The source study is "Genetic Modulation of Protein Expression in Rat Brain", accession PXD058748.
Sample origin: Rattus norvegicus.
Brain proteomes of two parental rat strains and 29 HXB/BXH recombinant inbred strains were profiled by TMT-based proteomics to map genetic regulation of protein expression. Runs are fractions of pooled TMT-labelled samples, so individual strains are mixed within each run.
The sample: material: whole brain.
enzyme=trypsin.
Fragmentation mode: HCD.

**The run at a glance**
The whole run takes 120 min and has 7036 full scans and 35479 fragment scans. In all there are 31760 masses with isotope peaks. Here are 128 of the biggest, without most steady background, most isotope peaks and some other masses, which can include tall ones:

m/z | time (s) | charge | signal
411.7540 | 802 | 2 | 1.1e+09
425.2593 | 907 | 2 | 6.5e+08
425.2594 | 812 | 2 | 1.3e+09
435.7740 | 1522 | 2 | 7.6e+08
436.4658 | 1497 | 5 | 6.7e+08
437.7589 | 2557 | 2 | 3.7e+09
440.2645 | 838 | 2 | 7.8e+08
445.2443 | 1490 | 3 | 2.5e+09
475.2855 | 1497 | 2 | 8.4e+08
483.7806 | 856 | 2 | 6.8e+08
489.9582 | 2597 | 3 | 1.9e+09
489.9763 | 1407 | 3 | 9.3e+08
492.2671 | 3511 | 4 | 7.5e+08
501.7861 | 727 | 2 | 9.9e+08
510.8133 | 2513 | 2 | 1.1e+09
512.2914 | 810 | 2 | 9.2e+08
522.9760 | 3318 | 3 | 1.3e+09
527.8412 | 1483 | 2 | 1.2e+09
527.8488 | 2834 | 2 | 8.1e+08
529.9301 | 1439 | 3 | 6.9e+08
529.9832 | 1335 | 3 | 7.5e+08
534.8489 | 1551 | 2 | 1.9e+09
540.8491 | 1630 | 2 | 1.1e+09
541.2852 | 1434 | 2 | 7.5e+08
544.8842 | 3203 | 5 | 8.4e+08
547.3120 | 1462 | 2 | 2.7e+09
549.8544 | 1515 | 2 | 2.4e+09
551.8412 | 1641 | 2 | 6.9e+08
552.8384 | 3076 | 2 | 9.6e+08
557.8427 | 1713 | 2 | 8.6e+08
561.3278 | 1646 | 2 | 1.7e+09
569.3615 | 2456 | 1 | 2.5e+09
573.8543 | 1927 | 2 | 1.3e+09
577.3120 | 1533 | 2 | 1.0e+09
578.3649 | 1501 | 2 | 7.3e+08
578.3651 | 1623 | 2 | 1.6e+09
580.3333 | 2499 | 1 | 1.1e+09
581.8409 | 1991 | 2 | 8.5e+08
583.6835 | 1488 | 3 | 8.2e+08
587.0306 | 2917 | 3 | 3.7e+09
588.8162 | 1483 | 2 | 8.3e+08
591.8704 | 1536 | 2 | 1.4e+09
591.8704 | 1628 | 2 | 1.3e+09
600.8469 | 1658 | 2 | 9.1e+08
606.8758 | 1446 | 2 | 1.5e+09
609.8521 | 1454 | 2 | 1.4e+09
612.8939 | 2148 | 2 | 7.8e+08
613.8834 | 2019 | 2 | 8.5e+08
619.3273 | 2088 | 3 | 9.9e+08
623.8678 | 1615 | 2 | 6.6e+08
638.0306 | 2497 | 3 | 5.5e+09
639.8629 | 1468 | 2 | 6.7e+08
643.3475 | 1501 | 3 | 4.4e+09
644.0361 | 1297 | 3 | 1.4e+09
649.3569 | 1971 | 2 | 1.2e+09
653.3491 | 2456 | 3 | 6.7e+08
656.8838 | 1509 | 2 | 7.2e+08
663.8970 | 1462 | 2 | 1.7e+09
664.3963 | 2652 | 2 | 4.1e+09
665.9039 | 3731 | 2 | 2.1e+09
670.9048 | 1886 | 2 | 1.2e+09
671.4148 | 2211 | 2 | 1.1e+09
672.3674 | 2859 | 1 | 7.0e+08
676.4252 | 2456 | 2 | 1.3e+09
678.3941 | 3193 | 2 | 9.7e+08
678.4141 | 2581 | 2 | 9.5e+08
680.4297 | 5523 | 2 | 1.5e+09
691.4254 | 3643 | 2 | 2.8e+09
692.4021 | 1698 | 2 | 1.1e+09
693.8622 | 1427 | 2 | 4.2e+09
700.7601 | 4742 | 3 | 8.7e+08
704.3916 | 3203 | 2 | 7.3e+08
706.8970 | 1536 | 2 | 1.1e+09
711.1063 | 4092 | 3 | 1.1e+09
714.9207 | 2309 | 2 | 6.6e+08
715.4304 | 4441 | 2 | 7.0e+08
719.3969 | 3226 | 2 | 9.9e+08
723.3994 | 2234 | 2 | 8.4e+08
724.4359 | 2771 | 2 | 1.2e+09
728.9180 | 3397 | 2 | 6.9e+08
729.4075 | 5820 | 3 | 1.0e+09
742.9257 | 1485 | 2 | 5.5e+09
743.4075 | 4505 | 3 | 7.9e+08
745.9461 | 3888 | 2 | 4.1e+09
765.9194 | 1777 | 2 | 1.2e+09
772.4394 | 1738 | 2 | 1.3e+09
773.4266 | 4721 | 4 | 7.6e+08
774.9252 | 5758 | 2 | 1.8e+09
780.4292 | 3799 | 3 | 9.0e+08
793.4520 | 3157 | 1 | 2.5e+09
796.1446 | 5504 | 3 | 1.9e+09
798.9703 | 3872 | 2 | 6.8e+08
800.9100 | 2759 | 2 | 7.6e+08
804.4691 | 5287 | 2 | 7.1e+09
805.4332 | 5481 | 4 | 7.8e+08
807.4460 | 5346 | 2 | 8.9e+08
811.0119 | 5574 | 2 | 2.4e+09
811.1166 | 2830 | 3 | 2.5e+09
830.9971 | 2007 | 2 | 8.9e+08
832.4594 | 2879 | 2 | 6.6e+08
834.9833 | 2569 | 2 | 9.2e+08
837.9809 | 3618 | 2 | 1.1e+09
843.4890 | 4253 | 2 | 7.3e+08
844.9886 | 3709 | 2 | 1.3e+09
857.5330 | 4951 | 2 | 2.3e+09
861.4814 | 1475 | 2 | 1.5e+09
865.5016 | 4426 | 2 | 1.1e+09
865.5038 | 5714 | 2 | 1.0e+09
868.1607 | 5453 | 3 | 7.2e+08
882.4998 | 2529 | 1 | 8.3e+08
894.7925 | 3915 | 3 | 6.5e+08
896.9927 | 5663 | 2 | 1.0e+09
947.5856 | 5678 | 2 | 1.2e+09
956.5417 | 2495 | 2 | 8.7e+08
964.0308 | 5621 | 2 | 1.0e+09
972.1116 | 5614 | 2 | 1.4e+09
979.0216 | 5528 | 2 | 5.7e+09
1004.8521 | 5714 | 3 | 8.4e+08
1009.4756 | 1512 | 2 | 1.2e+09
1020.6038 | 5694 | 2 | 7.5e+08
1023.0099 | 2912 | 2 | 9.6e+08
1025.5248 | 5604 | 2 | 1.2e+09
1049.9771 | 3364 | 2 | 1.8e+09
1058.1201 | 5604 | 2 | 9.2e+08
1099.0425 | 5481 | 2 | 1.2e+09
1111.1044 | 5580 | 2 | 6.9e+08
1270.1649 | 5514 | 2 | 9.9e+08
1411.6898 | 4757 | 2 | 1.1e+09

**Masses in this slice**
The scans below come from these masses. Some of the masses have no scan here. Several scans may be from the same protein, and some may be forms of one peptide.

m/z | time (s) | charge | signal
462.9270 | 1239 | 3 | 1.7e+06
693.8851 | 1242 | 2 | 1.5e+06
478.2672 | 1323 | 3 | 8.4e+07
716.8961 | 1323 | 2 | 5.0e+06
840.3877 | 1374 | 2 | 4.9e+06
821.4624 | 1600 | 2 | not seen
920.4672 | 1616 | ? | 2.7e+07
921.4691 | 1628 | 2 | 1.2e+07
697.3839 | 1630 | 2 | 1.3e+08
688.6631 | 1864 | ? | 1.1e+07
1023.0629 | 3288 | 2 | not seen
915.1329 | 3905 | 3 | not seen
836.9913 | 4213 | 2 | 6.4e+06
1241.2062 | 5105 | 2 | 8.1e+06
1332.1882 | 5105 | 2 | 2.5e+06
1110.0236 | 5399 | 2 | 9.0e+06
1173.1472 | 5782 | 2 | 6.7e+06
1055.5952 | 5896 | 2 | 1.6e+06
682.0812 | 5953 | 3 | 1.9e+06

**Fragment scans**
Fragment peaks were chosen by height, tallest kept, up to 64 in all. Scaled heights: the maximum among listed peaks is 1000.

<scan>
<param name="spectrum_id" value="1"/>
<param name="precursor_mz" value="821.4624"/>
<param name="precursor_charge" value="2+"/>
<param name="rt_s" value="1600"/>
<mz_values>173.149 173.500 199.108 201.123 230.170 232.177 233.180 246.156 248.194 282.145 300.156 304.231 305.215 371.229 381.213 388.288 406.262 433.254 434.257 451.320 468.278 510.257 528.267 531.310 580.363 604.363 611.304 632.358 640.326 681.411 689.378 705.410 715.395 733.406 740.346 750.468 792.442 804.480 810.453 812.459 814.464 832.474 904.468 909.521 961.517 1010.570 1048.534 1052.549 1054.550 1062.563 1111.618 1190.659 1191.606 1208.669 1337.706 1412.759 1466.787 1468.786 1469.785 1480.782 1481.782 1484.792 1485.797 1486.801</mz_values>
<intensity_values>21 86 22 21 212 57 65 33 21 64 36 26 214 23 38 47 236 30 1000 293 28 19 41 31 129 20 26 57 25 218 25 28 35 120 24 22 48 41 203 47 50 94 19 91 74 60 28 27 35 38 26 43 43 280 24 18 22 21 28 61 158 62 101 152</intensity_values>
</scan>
Fragment ions: 451.320 is y1 +K[TMTpro]; 580.363 is y2 +E; 681.411 is y3 +T; 810.453 is y4 +E; 909.521 is y5 +V; 1010.570 is y6 +T; 1111.618 is y7 +T; 1208.669 is y8 +P; 434.257 is b1 +[TMTpro]-E; 531.310 is b2 +P; 632.358 is b3 +T; 733.406 is b4 +T; 832.474 is b5 +V; 961.517 is b6 +E; 1062.563 is b7 +T; 1191.606 is b8 +E; 792.442 is y4-H2O; 1190.659 is y8-H2O; 715.395 is b4-H2O; 814.464 is b5-H2O; 406.262 is a1; 604.363 is a3; 705.410 is a4; 804.480 is a5; 812.459 is precursor-H2O 2+; 199.108 is internal-PT; 201.123 is internal-TV; 282.145 is internal-PTT-H2O; 300.156 is internal-PTT; 528.267 is internal-PTTVE; 305.215 is tag ion
Match: [TMTpro]-EPTTVETEK[TMTpro], firm
From: RING-type E3 ubiquitin transferase (Mkrn1, A0A0G2QC40)

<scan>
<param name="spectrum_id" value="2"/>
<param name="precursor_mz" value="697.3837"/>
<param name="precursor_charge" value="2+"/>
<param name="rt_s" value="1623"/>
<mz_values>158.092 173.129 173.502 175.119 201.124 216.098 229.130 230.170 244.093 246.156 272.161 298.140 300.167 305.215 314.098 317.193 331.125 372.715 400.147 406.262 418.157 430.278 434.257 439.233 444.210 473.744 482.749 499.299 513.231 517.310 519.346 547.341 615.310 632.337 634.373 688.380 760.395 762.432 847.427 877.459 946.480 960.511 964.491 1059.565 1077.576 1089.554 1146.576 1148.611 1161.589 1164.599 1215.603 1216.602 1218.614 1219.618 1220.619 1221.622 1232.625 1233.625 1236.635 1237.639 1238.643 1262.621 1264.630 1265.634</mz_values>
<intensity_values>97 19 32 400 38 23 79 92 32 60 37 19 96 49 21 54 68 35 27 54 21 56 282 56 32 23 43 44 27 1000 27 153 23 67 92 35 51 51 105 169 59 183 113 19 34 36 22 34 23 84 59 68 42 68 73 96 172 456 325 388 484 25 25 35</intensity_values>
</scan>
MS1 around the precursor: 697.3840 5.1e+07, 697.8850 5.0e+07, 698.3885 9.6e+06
Fragment ions: 175.119 is y1 +R; 246.156 is y2 +A; 317.193 is y3 +A; 430.278 is y4 +L; 517.310 is y5 +S; 632.337 is y6 +D; 760.395 is y7 +Q; 847.427 is y8 +S; 960.511 is y9 +I; 434.257 is b1 +[TMTpro]-E; 547.341 is b2 +I; 634.373 is b3 +S; 762.432 is b4 +Q; 877.459 is b5 +D; 964.491 is b6 +S; 1077.576 is b7 +L; 1148.611 is b8 +A; 158.092 is y1-NH3; 229.130 is y2-NH3; 300.167 is y3-NH3; 499.299 is y5-H2O; 615.310 is y6-NH3; 946.480 is b6-H2O; 1059.565 is b7-H2O; 406.262 is a1; 519.346 is a2; 688.380 is precursor-H2O 2+; 173.129 is internal-IS-CO; 201.124 is internal-IS; 216.098 is internal-SQ; 244.093 is internal-QD; 272.161 is internal-SLA; 331.125 is internal-SQD; 418.157 is internal-SQDS; 444.210 is internal-ISQD; 305.215 is tag ion
Match: [TMTpro]-EISQDSLAAR, firm
From: Tight junction protein ZO-1 (Tjp1, A0A0G2K2P5)

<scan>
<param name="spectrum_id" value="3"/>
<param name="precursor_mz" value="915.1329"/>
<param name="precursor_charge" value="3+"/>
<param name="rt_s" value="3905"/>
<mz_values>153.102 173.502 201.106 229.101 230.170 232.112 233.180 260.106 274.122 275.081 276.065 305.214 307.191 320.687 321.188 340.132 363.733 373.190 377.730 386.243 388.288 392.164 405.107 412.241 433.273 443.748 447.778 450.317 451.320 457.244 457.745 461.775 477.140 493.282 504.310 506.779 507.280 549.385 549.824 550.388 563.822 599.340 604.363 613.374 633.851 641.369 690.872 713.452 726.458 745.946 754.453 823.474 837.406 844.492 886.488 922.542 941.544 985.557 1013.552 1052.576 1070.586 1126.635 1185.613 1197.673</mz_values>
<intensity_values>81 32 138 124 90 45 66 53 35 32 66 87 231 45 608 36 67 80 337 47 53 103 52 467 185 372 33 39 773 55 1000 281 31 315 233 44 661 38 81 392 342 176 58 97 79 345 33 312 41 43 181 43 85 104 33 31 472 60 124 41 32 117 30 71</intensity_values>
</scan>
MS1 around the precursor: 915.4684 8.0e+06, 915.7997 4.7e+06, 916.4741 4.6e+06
Fragment ions: 451.320 is y1 +K[TMTpro]; 550.388 is y2 +V; 713.452 is y3 +Y; 844.492 is y4 +M; 941.544 is y5 +P; 1070.586 is y6 +E; 1185.613 is y7 +D; 433.273 is b1 +[TMTpro]-Q; 504.310 is b2 +A; 641.369 is b3 +H; 321.188 is b3 2+; 754.453 is b4 +L; 377.730 is b4 2+; 457.745 is b5 2+ +C[Carbamidomethyl]; 1013.552 is b6 +V; 507.280 is b6 2+; 1126.635 is b7 +L; 563.822 is b7 2+; 1197.673 is b8 +A; 599.340 is b8 2+; 837.406 is b12 2+; 1052.576 is y6-H2O; 633.851 is b9-H2O 2+; 690.872 is b10-H2O 2+; 613.374 is a3; 726.458 is a4; 985.557 is a6; 201.106 is internal-PM-CO; 229.101 is internal-PM; 232.112 is internal-C[Carbamidomethyl]V-CO; 260.106 is internal-C[Carbamidomethyl]V; 274.122 is internal-LC[Carbamidomethyl]; 275.081 is internal-NC[Carbamidomethyl]; 276.065 is internal-C[Carbamidomethyl]D; 373.190 is internal-LC[Carbamidomethyl]V; 392.164 is internal-PMY; 405.107 is internal-C[Carbamidomethyl]DE; 477.140 is internal-SNC[Carbamidomethyl]D; 305.214 is tag ion
Match: [TMTpro]-QAHLC[Carbamidomethyl]VLASNC[Carbamidomethyl]DEPMYVK[TMTpro], firm
From: Small ribosomal subunit protein eS12 (Rps12, P63324)

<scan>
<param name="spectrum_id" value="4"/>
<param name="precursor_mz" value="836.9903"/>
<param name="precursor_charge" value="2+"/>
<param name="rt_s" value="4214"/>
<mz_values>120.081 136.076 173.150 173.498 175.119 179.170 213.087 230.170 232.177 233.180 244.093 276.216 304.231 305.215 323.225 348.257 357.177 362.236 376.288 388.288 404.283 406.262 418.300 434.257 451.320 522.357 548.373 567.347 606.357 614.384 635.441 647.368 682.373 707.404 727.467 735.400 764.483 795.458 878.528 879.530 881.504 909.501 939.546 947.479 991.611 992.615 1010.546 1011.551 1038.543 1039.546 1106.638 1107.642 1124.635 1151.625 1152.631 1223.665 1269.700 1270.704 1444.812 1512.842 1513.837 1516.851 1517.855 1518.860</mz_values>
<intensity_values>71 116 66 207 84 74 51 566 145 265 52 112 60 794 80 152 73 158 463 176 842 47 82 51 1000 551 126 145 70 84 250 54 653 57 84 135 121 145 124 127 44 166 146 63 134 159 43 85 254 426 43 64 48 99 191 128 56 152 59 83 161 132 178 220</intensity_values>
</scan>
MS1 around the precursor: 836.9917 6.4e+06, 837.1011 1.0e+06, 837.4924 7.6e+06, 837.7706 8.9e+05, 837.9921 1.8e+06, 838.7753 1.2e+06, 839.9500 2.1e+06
Fragment ions: 451.320 is y1 +K[TMTpro]; 522.357 is y2 +A; 635.441 is y3 +I; 764.483 is y4 +E; 878.528 is y5 +N; 991.611 is y6 +L; 1106.638 is y7 +D; 1269.700 is y8 +Y; 404.283 is b1 +[TMTpro]-V; 567.347 is b2 +Y; 682.373 is b3 +D; 795.458 is b4 +L; 909.501 is b5 +N; 1038.543 is b6 +E; 1151.625 is b7 +I; 376.288 is a1; 881.504 is a5; 1010.546 is a6; 244.093 is internal-NE; 357.177 is internal-LNE; 136.076 is imm(Y); 305.215 is tag ion; 879.530 is y5 iso1; 992.615 is y6 iso1
Match: [TMTpro]-VYDLNEIAK[TMTpro], firm
From: Ester hydrolase C11orf54 homolog (Q5U2Q3)

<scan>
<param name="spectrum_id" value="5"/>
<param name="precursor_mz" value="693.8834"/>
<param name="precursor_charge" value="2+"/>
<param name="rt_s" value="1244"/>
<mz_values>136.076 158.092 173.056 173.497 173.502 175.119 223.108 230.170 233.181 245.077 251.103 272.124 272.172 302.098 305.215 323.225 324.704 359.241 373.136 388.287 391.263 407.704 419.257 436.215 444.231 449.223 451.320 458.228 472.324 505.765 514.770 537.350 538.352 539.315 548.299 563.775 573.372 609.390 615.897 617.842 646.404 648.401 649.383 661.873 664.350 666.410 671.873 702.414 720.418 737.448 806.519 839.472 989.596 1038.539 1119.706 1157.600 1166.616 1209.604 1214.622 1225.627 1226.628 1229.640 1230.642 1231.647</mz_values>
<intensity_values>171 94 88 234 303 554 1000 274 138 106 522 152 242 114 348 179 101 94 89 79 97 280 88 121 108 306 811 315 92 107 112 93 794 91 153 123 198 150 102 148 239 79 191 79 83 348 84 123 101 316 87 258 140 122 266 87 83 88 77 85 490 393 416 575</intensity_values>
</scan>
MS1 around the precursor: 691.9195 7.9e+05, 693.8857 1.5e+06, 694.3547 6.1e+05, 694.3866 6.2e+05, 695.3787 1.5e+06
Fragment ions: 175.119 is y1 +R; 359.241 is y3 +LA; 472.324 is y4 +L; 573.372 is y5 +T; 702.414 is y6 +E; 839.472 is y7 +H; 419.257 is b1 +[TMTpro]-N; 548.299 is b2 +E; 407.704 is b4 2+ +HE; 458.228 is b5 2+ +T; 514.770 is b6 2+ +L; 158.092 is y1-NH3; 449.223 is b5-H2O 2+; 505.765 is b6-H2O 2+; 391.263 is a1; 305.215 is tag ion
Match: [TMTpro]-NEHETLLAR, firm
From: Tubby protein homolog (Tub, O88808)

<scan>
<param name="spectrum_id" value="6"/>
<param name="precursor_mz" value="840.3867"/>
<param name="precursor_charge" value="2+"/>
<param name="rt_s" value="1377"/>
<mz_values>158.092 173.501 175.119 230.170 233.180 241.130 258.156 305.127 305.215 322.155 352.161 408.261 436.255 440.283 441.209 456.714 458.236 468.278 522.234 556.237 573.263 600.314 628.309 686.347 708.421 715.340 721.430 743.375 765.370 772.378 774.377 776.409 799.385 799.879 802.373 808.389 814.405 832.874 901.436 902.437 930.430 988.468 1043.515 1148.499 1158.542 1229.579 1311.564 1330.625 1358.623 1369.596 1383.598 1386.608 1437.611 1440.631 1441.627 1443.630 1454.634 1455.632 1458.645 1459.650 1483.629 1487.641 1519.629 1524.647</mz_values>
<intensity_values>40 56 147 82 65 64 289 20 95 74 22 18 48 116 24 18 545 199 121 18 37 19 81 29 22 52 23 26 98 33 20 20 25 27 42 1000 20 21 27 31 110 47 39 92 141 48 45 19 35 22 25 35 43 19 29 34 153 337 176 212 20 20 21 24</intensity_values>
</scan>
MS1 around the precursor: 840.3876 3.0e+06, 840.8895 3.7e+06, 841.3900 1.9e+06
Fragment ions: 175.119 is y1 +R; 322.155 is y2 +M[Oxidation]; 522.234 is y4 +AE; 468.278 is b1 +[TMTpro]-Y; 628.309 is b2 +C[Carbamidomethyl]; 715.340 is b3 +S; 802.373 is b4 +S; 930.430 is b5 +Q; 1043.515 is b6 +I; 1158.542 is b7 +D; 1229.579 is b8 +A; 1358.623 is b9 +E; 158.092 is y1-NH3; 258.156 is y2-CH4SO; 305.127 is y2-NH3; 458.236 is y4-CH4SO; 573.263 is y5-CH4SO; 686.347 is y6-CH4SO; 814.405 is y7-CH4SO; 901.436 is y8-CH4SO; 988.468 is y9-CH4SO; 1148.499 is y10-CH4SO; 1487.641 is b10-H2O; 440.283 is a1; 600.314 is a2; 774.377 is a4; 902.437 is a5; 1330.625 is a9; 808.389 is precursor-CH4SO 2+; 305.215 is tag ion
Match: [TMTpro]-YC[Carbamidomethyl]SSQIDAEM[Oxidation]R, firm
From: Vitamin D-binding protein (Gc, P04276)

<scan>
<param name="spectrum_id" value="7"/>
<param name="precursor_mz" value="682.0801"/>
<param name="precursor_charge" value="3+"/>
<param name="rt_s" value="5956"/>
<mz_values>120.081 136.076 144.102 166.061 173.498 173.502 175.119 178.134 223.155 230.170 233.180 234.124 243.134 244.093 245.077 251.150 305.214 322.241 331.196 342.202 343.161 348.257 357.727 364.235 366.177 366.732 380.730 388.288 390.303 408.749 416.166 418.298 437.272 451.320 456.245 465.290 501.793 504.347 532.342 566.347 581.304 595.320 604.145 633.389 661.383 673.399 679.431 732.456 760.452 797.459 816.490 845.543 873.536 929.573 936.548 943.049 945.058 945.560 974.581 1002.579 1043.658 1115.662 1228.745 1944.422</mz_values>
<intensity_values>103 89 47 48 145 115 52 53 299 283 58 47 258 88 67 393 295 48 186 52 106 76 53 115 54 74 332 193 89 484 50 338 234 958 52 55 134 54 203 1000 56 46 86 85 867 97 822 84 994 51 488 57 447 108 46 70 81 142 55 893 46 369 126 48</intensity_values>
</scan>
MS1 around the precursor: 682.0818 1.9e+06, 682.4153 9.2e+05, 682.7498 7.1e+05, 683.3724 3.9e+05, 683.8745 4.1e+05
Fragment ions: 451.320 is y1 +K[TMTpro]; 566.347 is y2 +D; 679.431 is y3 +L; 816.490 is y4 +H; 408.749 is y4 2+; 929.573 is y5 +L; 465.290 is y5 2+; 418.298 is b1 +[TMTpro]-I; 532.342 is b2 +N; 661.383 is b3 +E; 760.452 is b4 +V; 873.536 is b5 +L; 1002.579 is b6 +E; 1115.662 is b7 +L; 1228.745 is b8 +L; 797.459 is b11 2+ +HLD; 390.303 is a1; 504.347 is a2; 633.389 is a3; 732.456 is a4; 845.543 is a5; 974.581 is a6; 223.155 is internal-LH-CO; 243.134 is internal-LE; 244.093 is internal-NE; 251.150 is internal-LH; 342.202 is internal-EVL; 343.161 is internal-NEV; 364.235 is internal-LLH; 366.177 is internal-HLD; 456.245 is internal-NEVL; 305.214 is tag ion
Match: [TMTpro]-INEVLELLHLDK[TMTpro], firm
From: ATP-binding cassette, subfamily G (WHITE), member 3 (Abcg3l1, D4A896)

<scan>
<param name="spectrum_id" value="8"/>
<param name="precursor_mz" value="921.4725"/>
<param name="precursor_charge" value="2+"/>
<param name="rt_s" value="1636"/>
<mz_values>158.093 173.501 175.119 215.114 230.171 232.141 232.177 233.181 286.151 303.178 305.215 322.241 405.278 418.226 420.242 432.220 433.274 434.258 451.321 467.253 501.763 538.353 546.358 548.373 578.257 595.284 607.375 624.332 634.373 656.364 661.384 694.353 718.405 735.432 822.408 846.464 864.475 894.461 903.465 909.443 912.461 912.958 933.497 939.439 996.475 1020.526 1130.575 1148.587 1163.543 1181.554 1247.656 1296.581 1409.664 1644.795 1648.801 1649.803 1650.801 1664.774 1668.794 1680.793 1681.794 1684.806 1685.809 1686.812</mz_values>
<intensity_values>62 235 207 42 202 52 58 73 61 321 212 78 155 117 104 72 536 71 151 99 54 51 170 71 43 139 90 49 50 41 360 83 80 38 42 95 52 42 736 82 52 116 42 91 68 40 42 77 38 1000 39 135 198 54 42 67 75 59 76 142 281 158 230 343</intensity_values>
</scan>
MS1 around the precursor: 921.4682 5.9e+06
Fragment ions: 175.119 is y1 +R; 232.141 is y2 +G; 303.178 is y3 +A; 432.220 is y4 +E; 595.284 is y5 +Y; 694.353 is y6 +V; 822.408 is y7 +Q; 909.443 is y8 +S; 996.475 is y9 +S; 1181.554 is y11 +GQ; 1296.581 is y12 +D; 1409.664 is y13 +L; 433.274 is b1 +[TMTpro]-Q; 546.358 is b2 +L; 661.384 is b3 +D; 718.405 is b4 +G; 846.464 is b5 +Q; 933.497 is b6 +S; 1020.526 is b7 +S; 1148.587 is b8 +Q; 1247.656 is b9 +V; 158.093 is y1-NH3; 215.114 is y2-NH3; 286.151 is y3-NH3; 578.257 is y5-NH3; 1163.543 is y11-H2O; 1130.575 is b8-H2O; 1649.803 is b13-H2O; 1650.801 is b13-NH3; 405.278 is a1; 912.461 is precursor-H2O 2+; 912.958 is precursor-NH3 2+; 305.215 is tag ion
Match: [TMTpro]-QLDGQSSQVYEAGR, firm
From: Zinc finger CCCH domain-containing protein 14 (Zc3h14, Q7TMD5)

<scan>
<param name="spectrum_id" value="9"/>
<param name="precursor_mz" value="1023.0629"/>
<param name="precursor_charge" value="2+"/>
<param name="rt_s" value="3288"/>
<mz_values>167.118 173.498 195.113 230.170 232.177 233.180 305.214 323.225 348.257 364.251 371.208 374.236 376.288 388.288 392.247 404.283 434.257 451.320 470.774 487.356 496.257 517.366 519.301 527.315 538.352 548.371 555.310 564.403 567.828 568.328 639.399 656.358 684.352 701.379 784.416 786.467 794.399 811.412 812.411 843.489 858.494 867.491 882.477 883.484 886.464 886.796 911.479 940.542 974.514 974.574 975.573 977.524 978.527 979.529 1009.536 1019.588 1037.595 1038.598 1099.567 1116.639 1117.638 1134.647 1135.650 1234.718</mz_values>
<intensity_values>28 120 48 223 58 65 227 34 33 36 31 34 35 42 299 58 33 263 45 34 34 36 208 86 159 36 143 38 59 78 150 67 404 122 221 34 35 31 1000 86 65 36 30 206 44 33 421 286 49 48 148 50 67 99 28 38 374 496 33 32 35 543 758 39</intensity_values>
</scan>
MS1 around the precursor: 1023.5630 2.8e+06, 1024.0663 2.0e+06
Fragment ions: 451.320 is y1 +K[TMTpro]; 538.352 is y2 +S; 639.399 is y3 +T; 786.467 is y4 +F; 843.489 is y5 +G; 940.542 is y6 +P; 470.774 is y6 2+; 1037.595 is y7 +P; 519.301 is y7 2+; 1134.647 is y8 +P; 567.828 is y8 2+; 392.247 is b1 +[TMTpro]-S; 555.310 is b2 +Y; 684.352 is b3 +E; 812.411 is b4 +Q; 911.479 is b5 +V; 1019.588 is y7-H2O; 1116.639 is y8-H2O; 794.399 is b4-H2O; 364.251 is a1; 527.315 is a2; 656.358 is a3; 784.416 is a4; 883.484 is a5; 167.118 is internal-PP-CO; 195.113 is internal-PP; 496.257 is internal-PPPGF; 305.214 is tag ion; 568.328 is y8 2+ iso1; 1117.638 is y8-H2O iso1; 1135.650 is y8 iso1
Match: [TMTpro]-SYEQVPPPGFTSK[TMTpro], firm
From: Tight junction protein ZO-1 (Tjp1, A0A0G2K2P5)

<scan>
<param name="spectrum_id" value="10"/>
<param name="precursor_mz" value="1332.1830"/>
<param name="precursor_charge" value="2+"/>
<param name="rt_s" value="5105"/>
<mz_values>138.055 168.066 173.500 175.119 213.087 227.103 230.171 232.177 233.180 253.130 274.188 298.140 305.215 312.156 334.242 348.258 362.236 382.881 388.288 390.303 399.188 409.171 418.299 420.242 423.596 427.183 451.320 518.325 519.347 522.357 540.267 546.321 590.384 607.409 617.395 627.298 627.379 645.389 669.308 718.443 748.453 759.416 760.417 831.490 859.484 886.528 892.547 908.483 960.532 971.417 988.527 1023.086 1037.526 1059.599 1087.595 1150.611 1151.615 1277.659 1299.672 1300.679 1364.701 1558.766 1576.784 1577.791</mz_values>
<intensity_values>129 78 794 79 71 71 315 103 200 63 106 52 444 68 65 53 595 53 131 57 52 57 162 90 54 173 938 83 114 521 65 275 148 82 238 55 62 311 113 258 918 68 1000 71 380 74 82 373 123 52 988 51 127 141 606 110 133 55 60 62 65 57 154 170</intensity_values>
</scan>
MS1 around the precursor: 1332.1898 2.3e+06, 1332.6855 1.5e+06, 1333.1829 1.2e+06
Fragment ions: 451.320 is y1 +K[TMTpro]; 522.357 is y2 +A; 748.453 is y4 +PE; 908.483 is y5 +C[Carbamidomethyl]; 1037.526 is y6 +E; 1150.611 is y7 +L; 1364.701 is y9 +VD; 1576.784 is y11 +PD; 362.236 is b1 +[TMTpro]-G; 546.321 is b3 +PS; 645.389 is b4 +V; 760.417 is b5 +D; 859.484 is b6 +V; 988.527 is b7 +E; 1087.595 is b8 +V; 1299.672 is b10 +PD; 1558.766 is y11-H2O; 627.379 is b4-H2O; 334.242 is a1; 518.325 is a3; 617.395 is a4; 831.490 is a6; 960.532 is a7; 1059.599 is a8; 213.087 is internal-PD; 227.103 is internal-PE; 298.140 is internal-PEA; 312.156 is internal-VPD; 399.188 is internal-PSVD; 427.183 is internal-PDVD; 540.267 is internal-PDVDL; 627.298 is internal-PSVDVE; 669.308 is internal-PDVDLE; 305.215 is tag ion; 1151.615 is y7 iso1; 1300.679 is b10 iso1; 1577.791 is y11 iso1
Match: [TMTpro]-GPSVDVEVPDVDLEC[Carbamidomethyl]PEAK[TMTpro], good
From: AHNAK nucleoprotein (Ahnak, A0ABK0LFP9)

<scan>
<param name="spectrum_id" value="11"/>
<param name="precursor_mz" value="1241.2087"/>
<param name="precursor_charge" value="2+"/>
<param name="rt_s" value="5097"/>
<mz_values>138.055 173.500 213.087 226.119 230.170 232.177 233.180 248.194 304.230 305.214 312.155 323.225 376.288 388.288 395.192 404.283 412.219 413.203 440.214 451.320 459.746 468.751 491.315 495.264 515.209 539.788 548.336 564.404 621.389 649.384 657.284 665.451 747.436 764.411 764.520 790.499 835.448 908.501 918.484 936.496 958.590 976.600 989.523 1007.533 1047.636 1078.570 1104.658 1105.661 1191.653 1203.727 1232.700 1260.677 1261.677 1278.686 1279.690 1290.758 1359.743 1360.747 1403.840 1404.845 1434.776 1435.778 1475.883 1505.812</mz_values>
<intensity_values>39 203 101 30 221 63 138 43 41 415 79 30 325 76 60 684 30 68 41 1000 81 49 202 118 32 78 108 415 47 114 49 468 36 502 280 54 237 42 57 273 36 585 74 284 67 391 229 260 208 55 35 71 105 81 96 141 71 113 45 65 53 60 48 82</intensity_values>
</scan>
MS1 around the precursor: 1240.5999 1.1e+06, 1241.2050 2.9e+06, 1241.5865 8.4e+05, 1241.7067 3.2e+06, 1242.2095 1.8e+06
Fragment ions: 451.320 is y1 +K[TMTpro]; 564.404 is y2 +L; 665.451 is y3 +T; 764.520 is y4 +V; 976.600 is y6 +PD; 1047.636 is y7 +A; 1104.658 is y8 +G; 1203.727 is y9 +V; 1290.758 is y10 +S; 1403.840 is y11 +L; 404.283 is b1 +[TMTpro]-V; 491.315 is b2 +S; 548.336 is b3 +G; 649.384 is b4 +T; 764.411 is b5 +D; 835.448 is b6 +A; 936.496 is b7 +T; 1007.533 is b8 +A; 1078.570 is b9 +A; 1191.653 is b10 +L; 1278.686 is b11 +S; 1434.776 is b13 +VG; 1505.812 is b14 +A; 958.590 is y6-H2O; 908.501 is y16-NH3 2+; 918.484 is b7-H2O; 989.523 is b8-H2O; 1260.677 is b11-H2O; 1359.743 is b12-H2O; 376.288 is a1; 621.389 is a4; 1232.700 is precursor-NH3 2+; 213.087 is internal-PD; 226.119 is internal-GAP; 312.155 is internal-PDV; 413.203 is internal-PDVT; 305.214 is tag ion; 1105.661 is y8 iso1; 1261.677 is b11-H2O iso1; 1279.690 is b11 iso1; 1360.747 is b12-H2O iso1; 1404.845 is y11 iso1; 1435.778 is b13 iso1
Match: [TMTpro]-VSGTDATAALSVGAPDVTLK[TMTpro], firm
From: AHNAK nucleoprotein (Ahnak, A0ABK0LFP9)

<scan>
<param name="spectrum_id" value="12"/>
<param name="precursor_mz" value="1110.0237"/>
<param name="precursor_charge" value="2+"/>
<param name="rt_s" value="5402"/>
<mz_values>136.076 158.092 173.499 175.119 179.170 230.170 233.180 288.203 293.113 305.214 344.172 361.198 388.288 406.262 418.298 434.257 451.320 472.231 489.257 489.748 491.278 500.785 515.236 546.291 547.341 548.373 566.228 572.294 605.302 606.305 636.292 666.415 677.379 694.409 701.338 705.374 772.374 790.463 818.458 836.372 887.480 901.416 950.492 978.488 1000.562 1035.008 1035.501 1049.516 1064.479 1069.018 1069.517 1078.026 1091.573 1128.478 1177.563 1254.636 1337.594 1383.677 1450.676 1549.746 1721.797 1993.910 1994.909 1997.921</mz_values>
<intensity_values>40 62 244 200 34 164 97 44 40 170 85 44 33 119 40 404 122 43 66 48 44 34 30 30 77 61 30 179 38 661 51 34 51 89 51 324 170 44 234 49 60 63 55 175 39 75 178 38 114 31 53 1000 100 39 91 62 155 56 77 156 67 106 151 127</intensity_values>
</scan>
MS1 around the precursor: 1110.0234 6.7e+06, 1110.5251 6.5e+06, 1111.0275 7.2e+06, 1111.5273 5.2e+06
Fragment ions: 175.119 is y1 +R; 361.198 is y2 +W; 489.257 is y3 +Q; 636.292 is y4 +M[Oxidation]; 836.372 is y6 +AE; 1128.478 is y8 +YE; 434.257 is b1 +[TMTpro]-E; 491.278 is b2 +G; 606.305 is b3 +D; 705.374 is b4 +V; 818.458 is b5 +I; 978.488 is b6 +C[Carbamidomethyl]; 1091.573 is b7 +I; 1254.636 is b8 +Y; 1383.677 is b9 +E; 158.092 is y1-NH3; 344.172 is y2-NH3; 472.231 is y3-NH3; 572.294 is y4-CH4SO; 701.338 is y5-CH4SO; 772.374 is y6-CH4SO; 901.416 is y7-CH4SO; 1064.479 is y8-CH4SO; 1177.563 is y9-CH4SO; 1337.594 is y10-CH4SO; 1450.676 is y11-CH4SO; 1549.746 is y12-CH4SO; 1721.797 is y14-CH4SO; 406.262 is a1; 677.379 is a4; 790.463 is a5; 950.492 is a6; 1078.026 is precursor-CH4SO 2+; 566.228 is internal-C[Carbamidomethyl]IYE; 136.076 is imm(Y); 305.214 is tag ion
Match: [TMTpro]-EGDVIC[Carbamidomethyl]IYEAEM[Oxidation]QWR, firm
From: NADH dehydrogenase [ubiquinone] 1 beta subcomplex subunit 10 (Ndufb10, A6HCX0)

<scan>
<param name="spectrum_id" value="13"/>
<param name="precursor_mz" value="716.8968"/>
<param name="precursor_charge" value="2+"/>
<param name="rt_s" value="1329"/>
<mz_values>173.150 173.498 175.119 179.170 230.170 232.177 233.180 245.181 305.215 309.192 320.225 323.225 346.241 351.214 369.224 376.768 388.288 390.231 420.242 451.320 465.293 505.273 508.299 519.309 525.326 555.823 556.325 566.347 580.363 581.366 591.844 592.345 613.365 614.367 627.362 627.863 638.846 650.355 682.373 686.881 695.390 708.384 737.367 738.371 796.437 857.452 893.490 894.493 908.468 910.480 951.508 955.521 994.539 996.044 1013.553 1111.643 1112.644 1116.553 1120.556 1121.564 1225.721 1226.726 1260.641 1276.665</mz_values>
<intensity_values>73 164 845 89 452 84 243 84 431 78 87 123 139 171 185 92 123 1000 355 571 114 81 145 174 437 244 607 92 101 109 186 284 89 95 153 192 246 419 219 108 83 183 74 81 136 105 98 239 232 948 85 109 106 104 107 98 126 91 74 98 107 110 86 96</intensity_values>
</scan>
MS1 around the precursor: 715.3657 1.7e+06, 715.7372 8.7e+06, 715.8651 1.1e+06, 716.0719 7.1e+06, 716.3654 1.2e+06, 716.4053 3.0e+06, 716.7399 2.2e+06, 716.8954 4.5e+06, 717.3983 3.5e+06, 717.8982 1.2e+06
Fragment ions: 175.119 is y1 +R; 525.326 is y4 +PPR; 1013.553 is y8; 420.242 is b1 +[TMTpro]-D; 519.309 is b2 +V; 682.373 is b3 +Y; 908.468 is b5 +PE; 508.299 is y4-NH3; 708.384 is precursor-NH3 2+; 351.214 is internal-PPR; 305.215 is tag ion
Match: [TMTpro]-DVYPEPPRR, good
From: NADH dehydrogenase [ubiquinone] 1 beta subcomplex subunit 10 (Ndufb10, A6HCX0)

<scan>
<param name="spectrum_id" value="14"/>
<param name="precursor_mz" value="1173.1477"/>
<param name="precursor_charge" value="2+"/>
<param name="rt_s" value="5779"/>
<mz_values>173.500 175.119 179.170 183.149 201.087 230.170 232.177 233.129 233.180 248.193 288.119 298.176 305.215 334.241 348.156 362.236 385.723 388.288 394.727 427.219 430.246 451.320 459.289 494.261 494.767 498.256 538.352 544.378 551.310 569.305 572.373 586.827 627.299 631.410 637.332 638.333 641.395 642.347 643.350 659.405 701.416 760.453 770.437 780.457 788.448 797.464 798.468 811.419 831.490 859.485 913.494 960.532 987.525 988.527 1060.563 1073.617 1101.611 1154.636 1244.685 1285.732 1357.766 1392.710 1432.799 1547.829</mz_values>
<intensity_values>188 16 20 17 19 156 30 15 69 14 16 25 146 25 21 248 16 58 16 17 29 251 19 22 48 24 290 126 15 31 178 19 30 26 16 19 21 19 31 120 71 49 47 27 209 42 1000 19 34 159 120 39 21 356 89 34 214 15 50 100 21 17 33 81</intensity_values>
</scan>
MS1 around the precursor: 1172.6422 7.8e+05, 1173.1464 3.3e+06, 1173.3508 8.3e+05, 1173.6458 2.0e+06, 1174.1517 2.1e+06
Fragment ions: 451.320 is y1 +K[TMTpro]; 538.352 is y2 +S; 701.416 is y3 +Y; 798.468 is y4 +P; 913.494 is y5 +D; 1060.563 is y6 +F; 1244.685 is y8 +AL; 1357.766 is y9 +L; 362.236 is b1 +[TMTpro]-G; 459.289 is b2 +P; 572.373 is b3 +L; 659.405 is b4 +S; 788.448 is b5 +E; 859.485 is b6 +A; 988.527 is b7 +E; 1101.611 is b8 +L; 1285.732 is b10 +AL; 1432.799 is b11 +F; 1547.829 is b12 +D; 780.457 is y4-H2O; 641.395 is b4-H2O; 770.437 is b5-H2O; 1154.636 is b9-H2O; 334.241 is a1; 544.378 is a3; 631.410 is a4; 760.453 is a5; 831.490 is a6; 960.532 is a7; 1073.617 is a8; 201.087 is internal-EA; 288.119 is internal-SEA; 298.176 is internal-PLS; 348.156 is internal-PYS; 427.219 is internal-PLSE; 498.256 is internal-PLSEA; 627.299 is internal-PLSEAE; 305.215 is tag ion
Match: [TMTpro]-GPLSEAELALFDPYSK[TMTpro], firm
From: Sorting nexin-15 (Snx15, Q4V896)

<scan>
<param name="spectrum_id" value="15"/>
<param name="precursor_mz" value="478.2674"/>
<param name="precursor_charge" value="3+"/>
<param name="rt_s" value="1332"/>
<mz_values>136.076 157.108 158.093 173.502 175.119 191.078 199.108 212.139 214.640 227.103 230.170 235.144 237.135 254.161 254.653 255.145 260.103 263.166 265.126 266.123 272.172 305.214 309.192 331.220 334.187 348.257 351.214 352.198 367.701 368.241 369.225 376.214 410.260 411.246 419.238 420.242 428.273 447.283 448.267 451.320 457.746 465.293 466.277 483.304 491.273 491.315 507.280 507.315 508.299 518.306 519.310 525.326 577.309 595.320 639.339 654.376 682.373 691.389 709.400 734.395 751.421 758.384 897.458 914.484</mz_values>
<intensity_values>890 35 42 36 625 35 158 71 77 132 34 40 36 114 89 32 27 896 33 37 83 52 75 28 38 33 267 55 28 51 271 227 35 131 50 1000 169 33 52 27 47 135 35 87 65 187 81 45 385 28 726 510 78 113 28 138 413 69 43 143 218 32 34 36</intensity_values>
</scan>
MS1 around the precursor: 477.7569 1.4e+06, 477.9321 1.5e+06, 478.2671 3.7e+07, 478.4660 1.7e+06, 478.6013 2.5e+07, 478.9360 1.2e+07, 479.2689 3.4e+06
Same neutral mass as scan 13, at another charge and at about the same time. Recurring here: that scan's b1, b2, b3, y1 and y4.
Fragment ions: 175.119 is y1 +R; 331.220 is y2 +R; 428.273 is y3 +P; 214.640 is y3 2+; 525.326 is y4 +P; 263.166 is y4 2+; 751.421 is y6 +PE; 376.214 is y6 2+; 914.484 is y7 +Y; 457.746 is y7 2+; 507.280 is y8 2+ +V; 420.242 is b1 +[TMTpro]-D; 519.310 is b2 +V; 682.373 is b3 +Y; 157.108 is y1-H2O; 158.093 is y1-NH3; 410.260 is y3-H2O; 411.246 is y3-NH3; 507.315 is y4-H2O; 508.299 is y4-NH3; 254.653 is y4-NH3 2+; 734.395 is y6-NH3; 367.701 is y6-NH3 2+; 897.458 is y7-NH3; 491.315 is a2; 199.108 is internal-PE-CO; 227.103 is internal-PE; 254.161 is internal-PR; 351.214 is internal-PPR; 577.309 is internal-PEPPR; 136.076 is imm(Y); 305.214 is tag ion
Match: [TMTpro]-DVYPEPPRR, firm
From: NADH dehydrogenase [ubiquinone] 1 beta subcomplex subunit 10 (Ndufb10, A6HCX0)

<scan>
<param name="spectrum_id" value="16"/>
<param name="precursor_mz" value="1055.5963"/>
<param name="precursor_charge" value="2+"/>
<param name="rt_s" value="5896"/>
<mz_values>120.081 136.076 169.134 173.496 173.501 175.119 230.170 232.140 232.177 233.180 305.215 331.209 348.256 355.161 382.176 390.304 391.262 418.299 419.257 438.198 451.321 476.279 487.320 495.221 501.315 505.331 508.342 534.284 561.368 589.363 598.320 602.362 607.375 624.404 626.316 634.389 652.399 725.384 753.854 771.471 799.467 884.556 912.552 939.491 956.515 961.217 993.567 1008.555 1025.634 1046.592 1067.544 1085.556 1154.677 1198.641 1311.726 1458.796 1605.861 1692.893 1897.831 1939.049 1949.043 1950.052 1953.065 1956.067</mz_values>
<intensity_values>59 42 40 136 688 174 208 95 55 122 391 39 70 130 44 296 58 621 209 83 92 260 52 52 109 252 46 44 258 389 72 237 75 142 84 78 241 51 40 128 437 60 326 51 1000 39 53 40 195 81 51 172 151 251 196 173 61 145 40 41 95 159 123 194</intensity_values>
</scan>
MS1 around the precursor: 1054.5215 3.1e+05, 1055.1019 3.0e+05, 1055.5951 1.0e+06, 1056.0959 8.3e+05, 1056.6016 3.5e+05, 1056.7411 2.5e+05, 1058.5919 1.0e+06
Fragment ions: 175.119 is y1 +R; 232.140 is y2 +G; 331.209 is y3 +V; 501.315 is y5 +GL; 602.362 is y6 +T; 956.515 is y10; 1085.556 is y11 +E; 1198.641 is y12 +L; 1311.726 is y13 +L; 1458.796 is y14 +F; 1605.861 is y15 +F; 1692.893 is y16 +S; 418.299 is b1 +[TMTpro]-L; 505.331 is b2 +S; 652.399 is b3 +F; 799.467 is b4 +F; 912.552 is b5 +L; 1025.634 is b6 +L; 1154.677 is b7 +E; 939.491 is y10-NH3; 1067.544 is y11-H2O; 487.320 is b2-H2O; 634.389 is b3-H2O; 390.304 is a1; 624.404 is a3; 771.471 is a4; 884.556 is a5; 1046.592 is precursor-H2O 2+; 355.161 is internal-EPGA; 382.176 is internal-SFF; 120.081 is imm(F); 305.215 is tag ion
Match: [TMTpro]-LSFFLLEPGAETGLVGR, firm
From: Protocadherin gamma-C3 (Pcdhgc3, I6LBX8)

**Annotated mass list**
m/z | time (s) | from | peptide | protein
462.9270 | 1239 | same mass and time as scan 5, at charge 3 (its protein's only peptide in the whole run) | [TMTpro]-NEHETLLAR | Tub (rests on one peptide)
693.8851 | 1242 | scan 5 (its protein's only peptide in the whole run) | [TMTpro]-NEHETLLAR | Tub (rests on one peptide)
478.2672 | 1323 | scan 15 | [TMTpro]-DVYPEPPRR | Ndufb10
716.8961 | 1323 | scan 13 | [TMTpro]-DVYPEPPRR | Ndufb10
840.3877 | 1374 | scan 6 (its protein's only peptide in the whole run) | [TMTpro]-YC[Carbamidomethyl]SSQIDAEM[Oxidation]R | Gc (rests on one peptide)
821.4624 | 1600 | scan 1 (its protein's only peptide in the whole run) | [TMTpro]-EPTTVETEK[TMTpro] | Mkrn1 (rests on one peptide)
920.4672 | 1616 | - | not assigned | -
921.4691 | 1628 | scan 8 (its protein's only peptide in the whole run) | [TMTpro]-QLDGQSSQVYEAGR | Zc3h14 (rests on one peptide)
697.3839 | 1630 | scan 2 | [TMTpro]-EISQDSLAAR | Tjp1
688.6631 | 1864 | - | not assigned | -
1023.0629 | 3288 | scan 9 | [TMTpro]-SYEQVPPPGFTSK[TMTpro] | Tjp1
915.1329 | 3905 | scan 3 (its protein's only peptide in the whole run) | [TMTpro]-QAHLC[Carbamidomethyl]VLASNC[Carbamidomethyl]DEPMYVK[TMTpro] | Rps12 (rests on one peptide)
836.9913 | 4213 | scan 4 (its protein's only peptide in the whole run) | [TMTpro]-VYDLNEIAK[TMTpro] | Ester hydrolase C11orf54 homolog (Q5U2Q3) (rests on one peptide)
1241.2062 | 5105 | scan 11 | [TMTpro]-VSGTDATAALSVGAPDVTLK[TMTpro] | Ahnak
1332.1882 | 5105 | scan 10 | [TMTpro]-GPSVDVEVPDVDLEC[Carbamidomethyl]PEAK[TMTpro] | Ahnak
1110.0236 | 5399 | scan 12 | [TMTpro]-EGDVIC[Carbamidomethyl]IYEAEM[Oxidation]QWR | Ndufb10
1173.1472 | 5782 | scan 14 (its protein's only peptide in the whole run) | [TMTpro]-GPLSEAELALFDPYSK[TMTpro] | Snx15 (rests on one peptide)
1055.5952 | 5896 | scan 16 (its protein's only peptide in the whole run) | [TMTpro]-LSFFLLEPGAETGLVGR | Pcdhgc3 (rests on one peptide)
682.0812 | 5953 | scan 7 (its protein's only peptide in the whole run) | [TMTpro]-INEVLELLHLDK[TMTpro] | Abcg3l1 (rests on one peptide)

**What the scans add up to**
- Scans 2 and 9: 2 peptides of Tight junction protein ZO-1 (Tjp1, A0A0G2K2P5). These scans cover residues 210-219 and 1197-1209 of its 1765 residues.
- Scans 10 and 11: 2 peptides of AHNAK nucleoprotein (Ahnak, A0ABK0LFP9). These scans cover residues 1961-1979 and 5149-5168 of its 5678 residues.
- Scans 12, 13 and 15: 2 peptides of NADH dehydrogenase [ubiquinone] 1 beta subcomplex subunit 10 (Ndufb10, A6HCX0). These scans cover residues 8-16 and 79-93 of its 176 residues.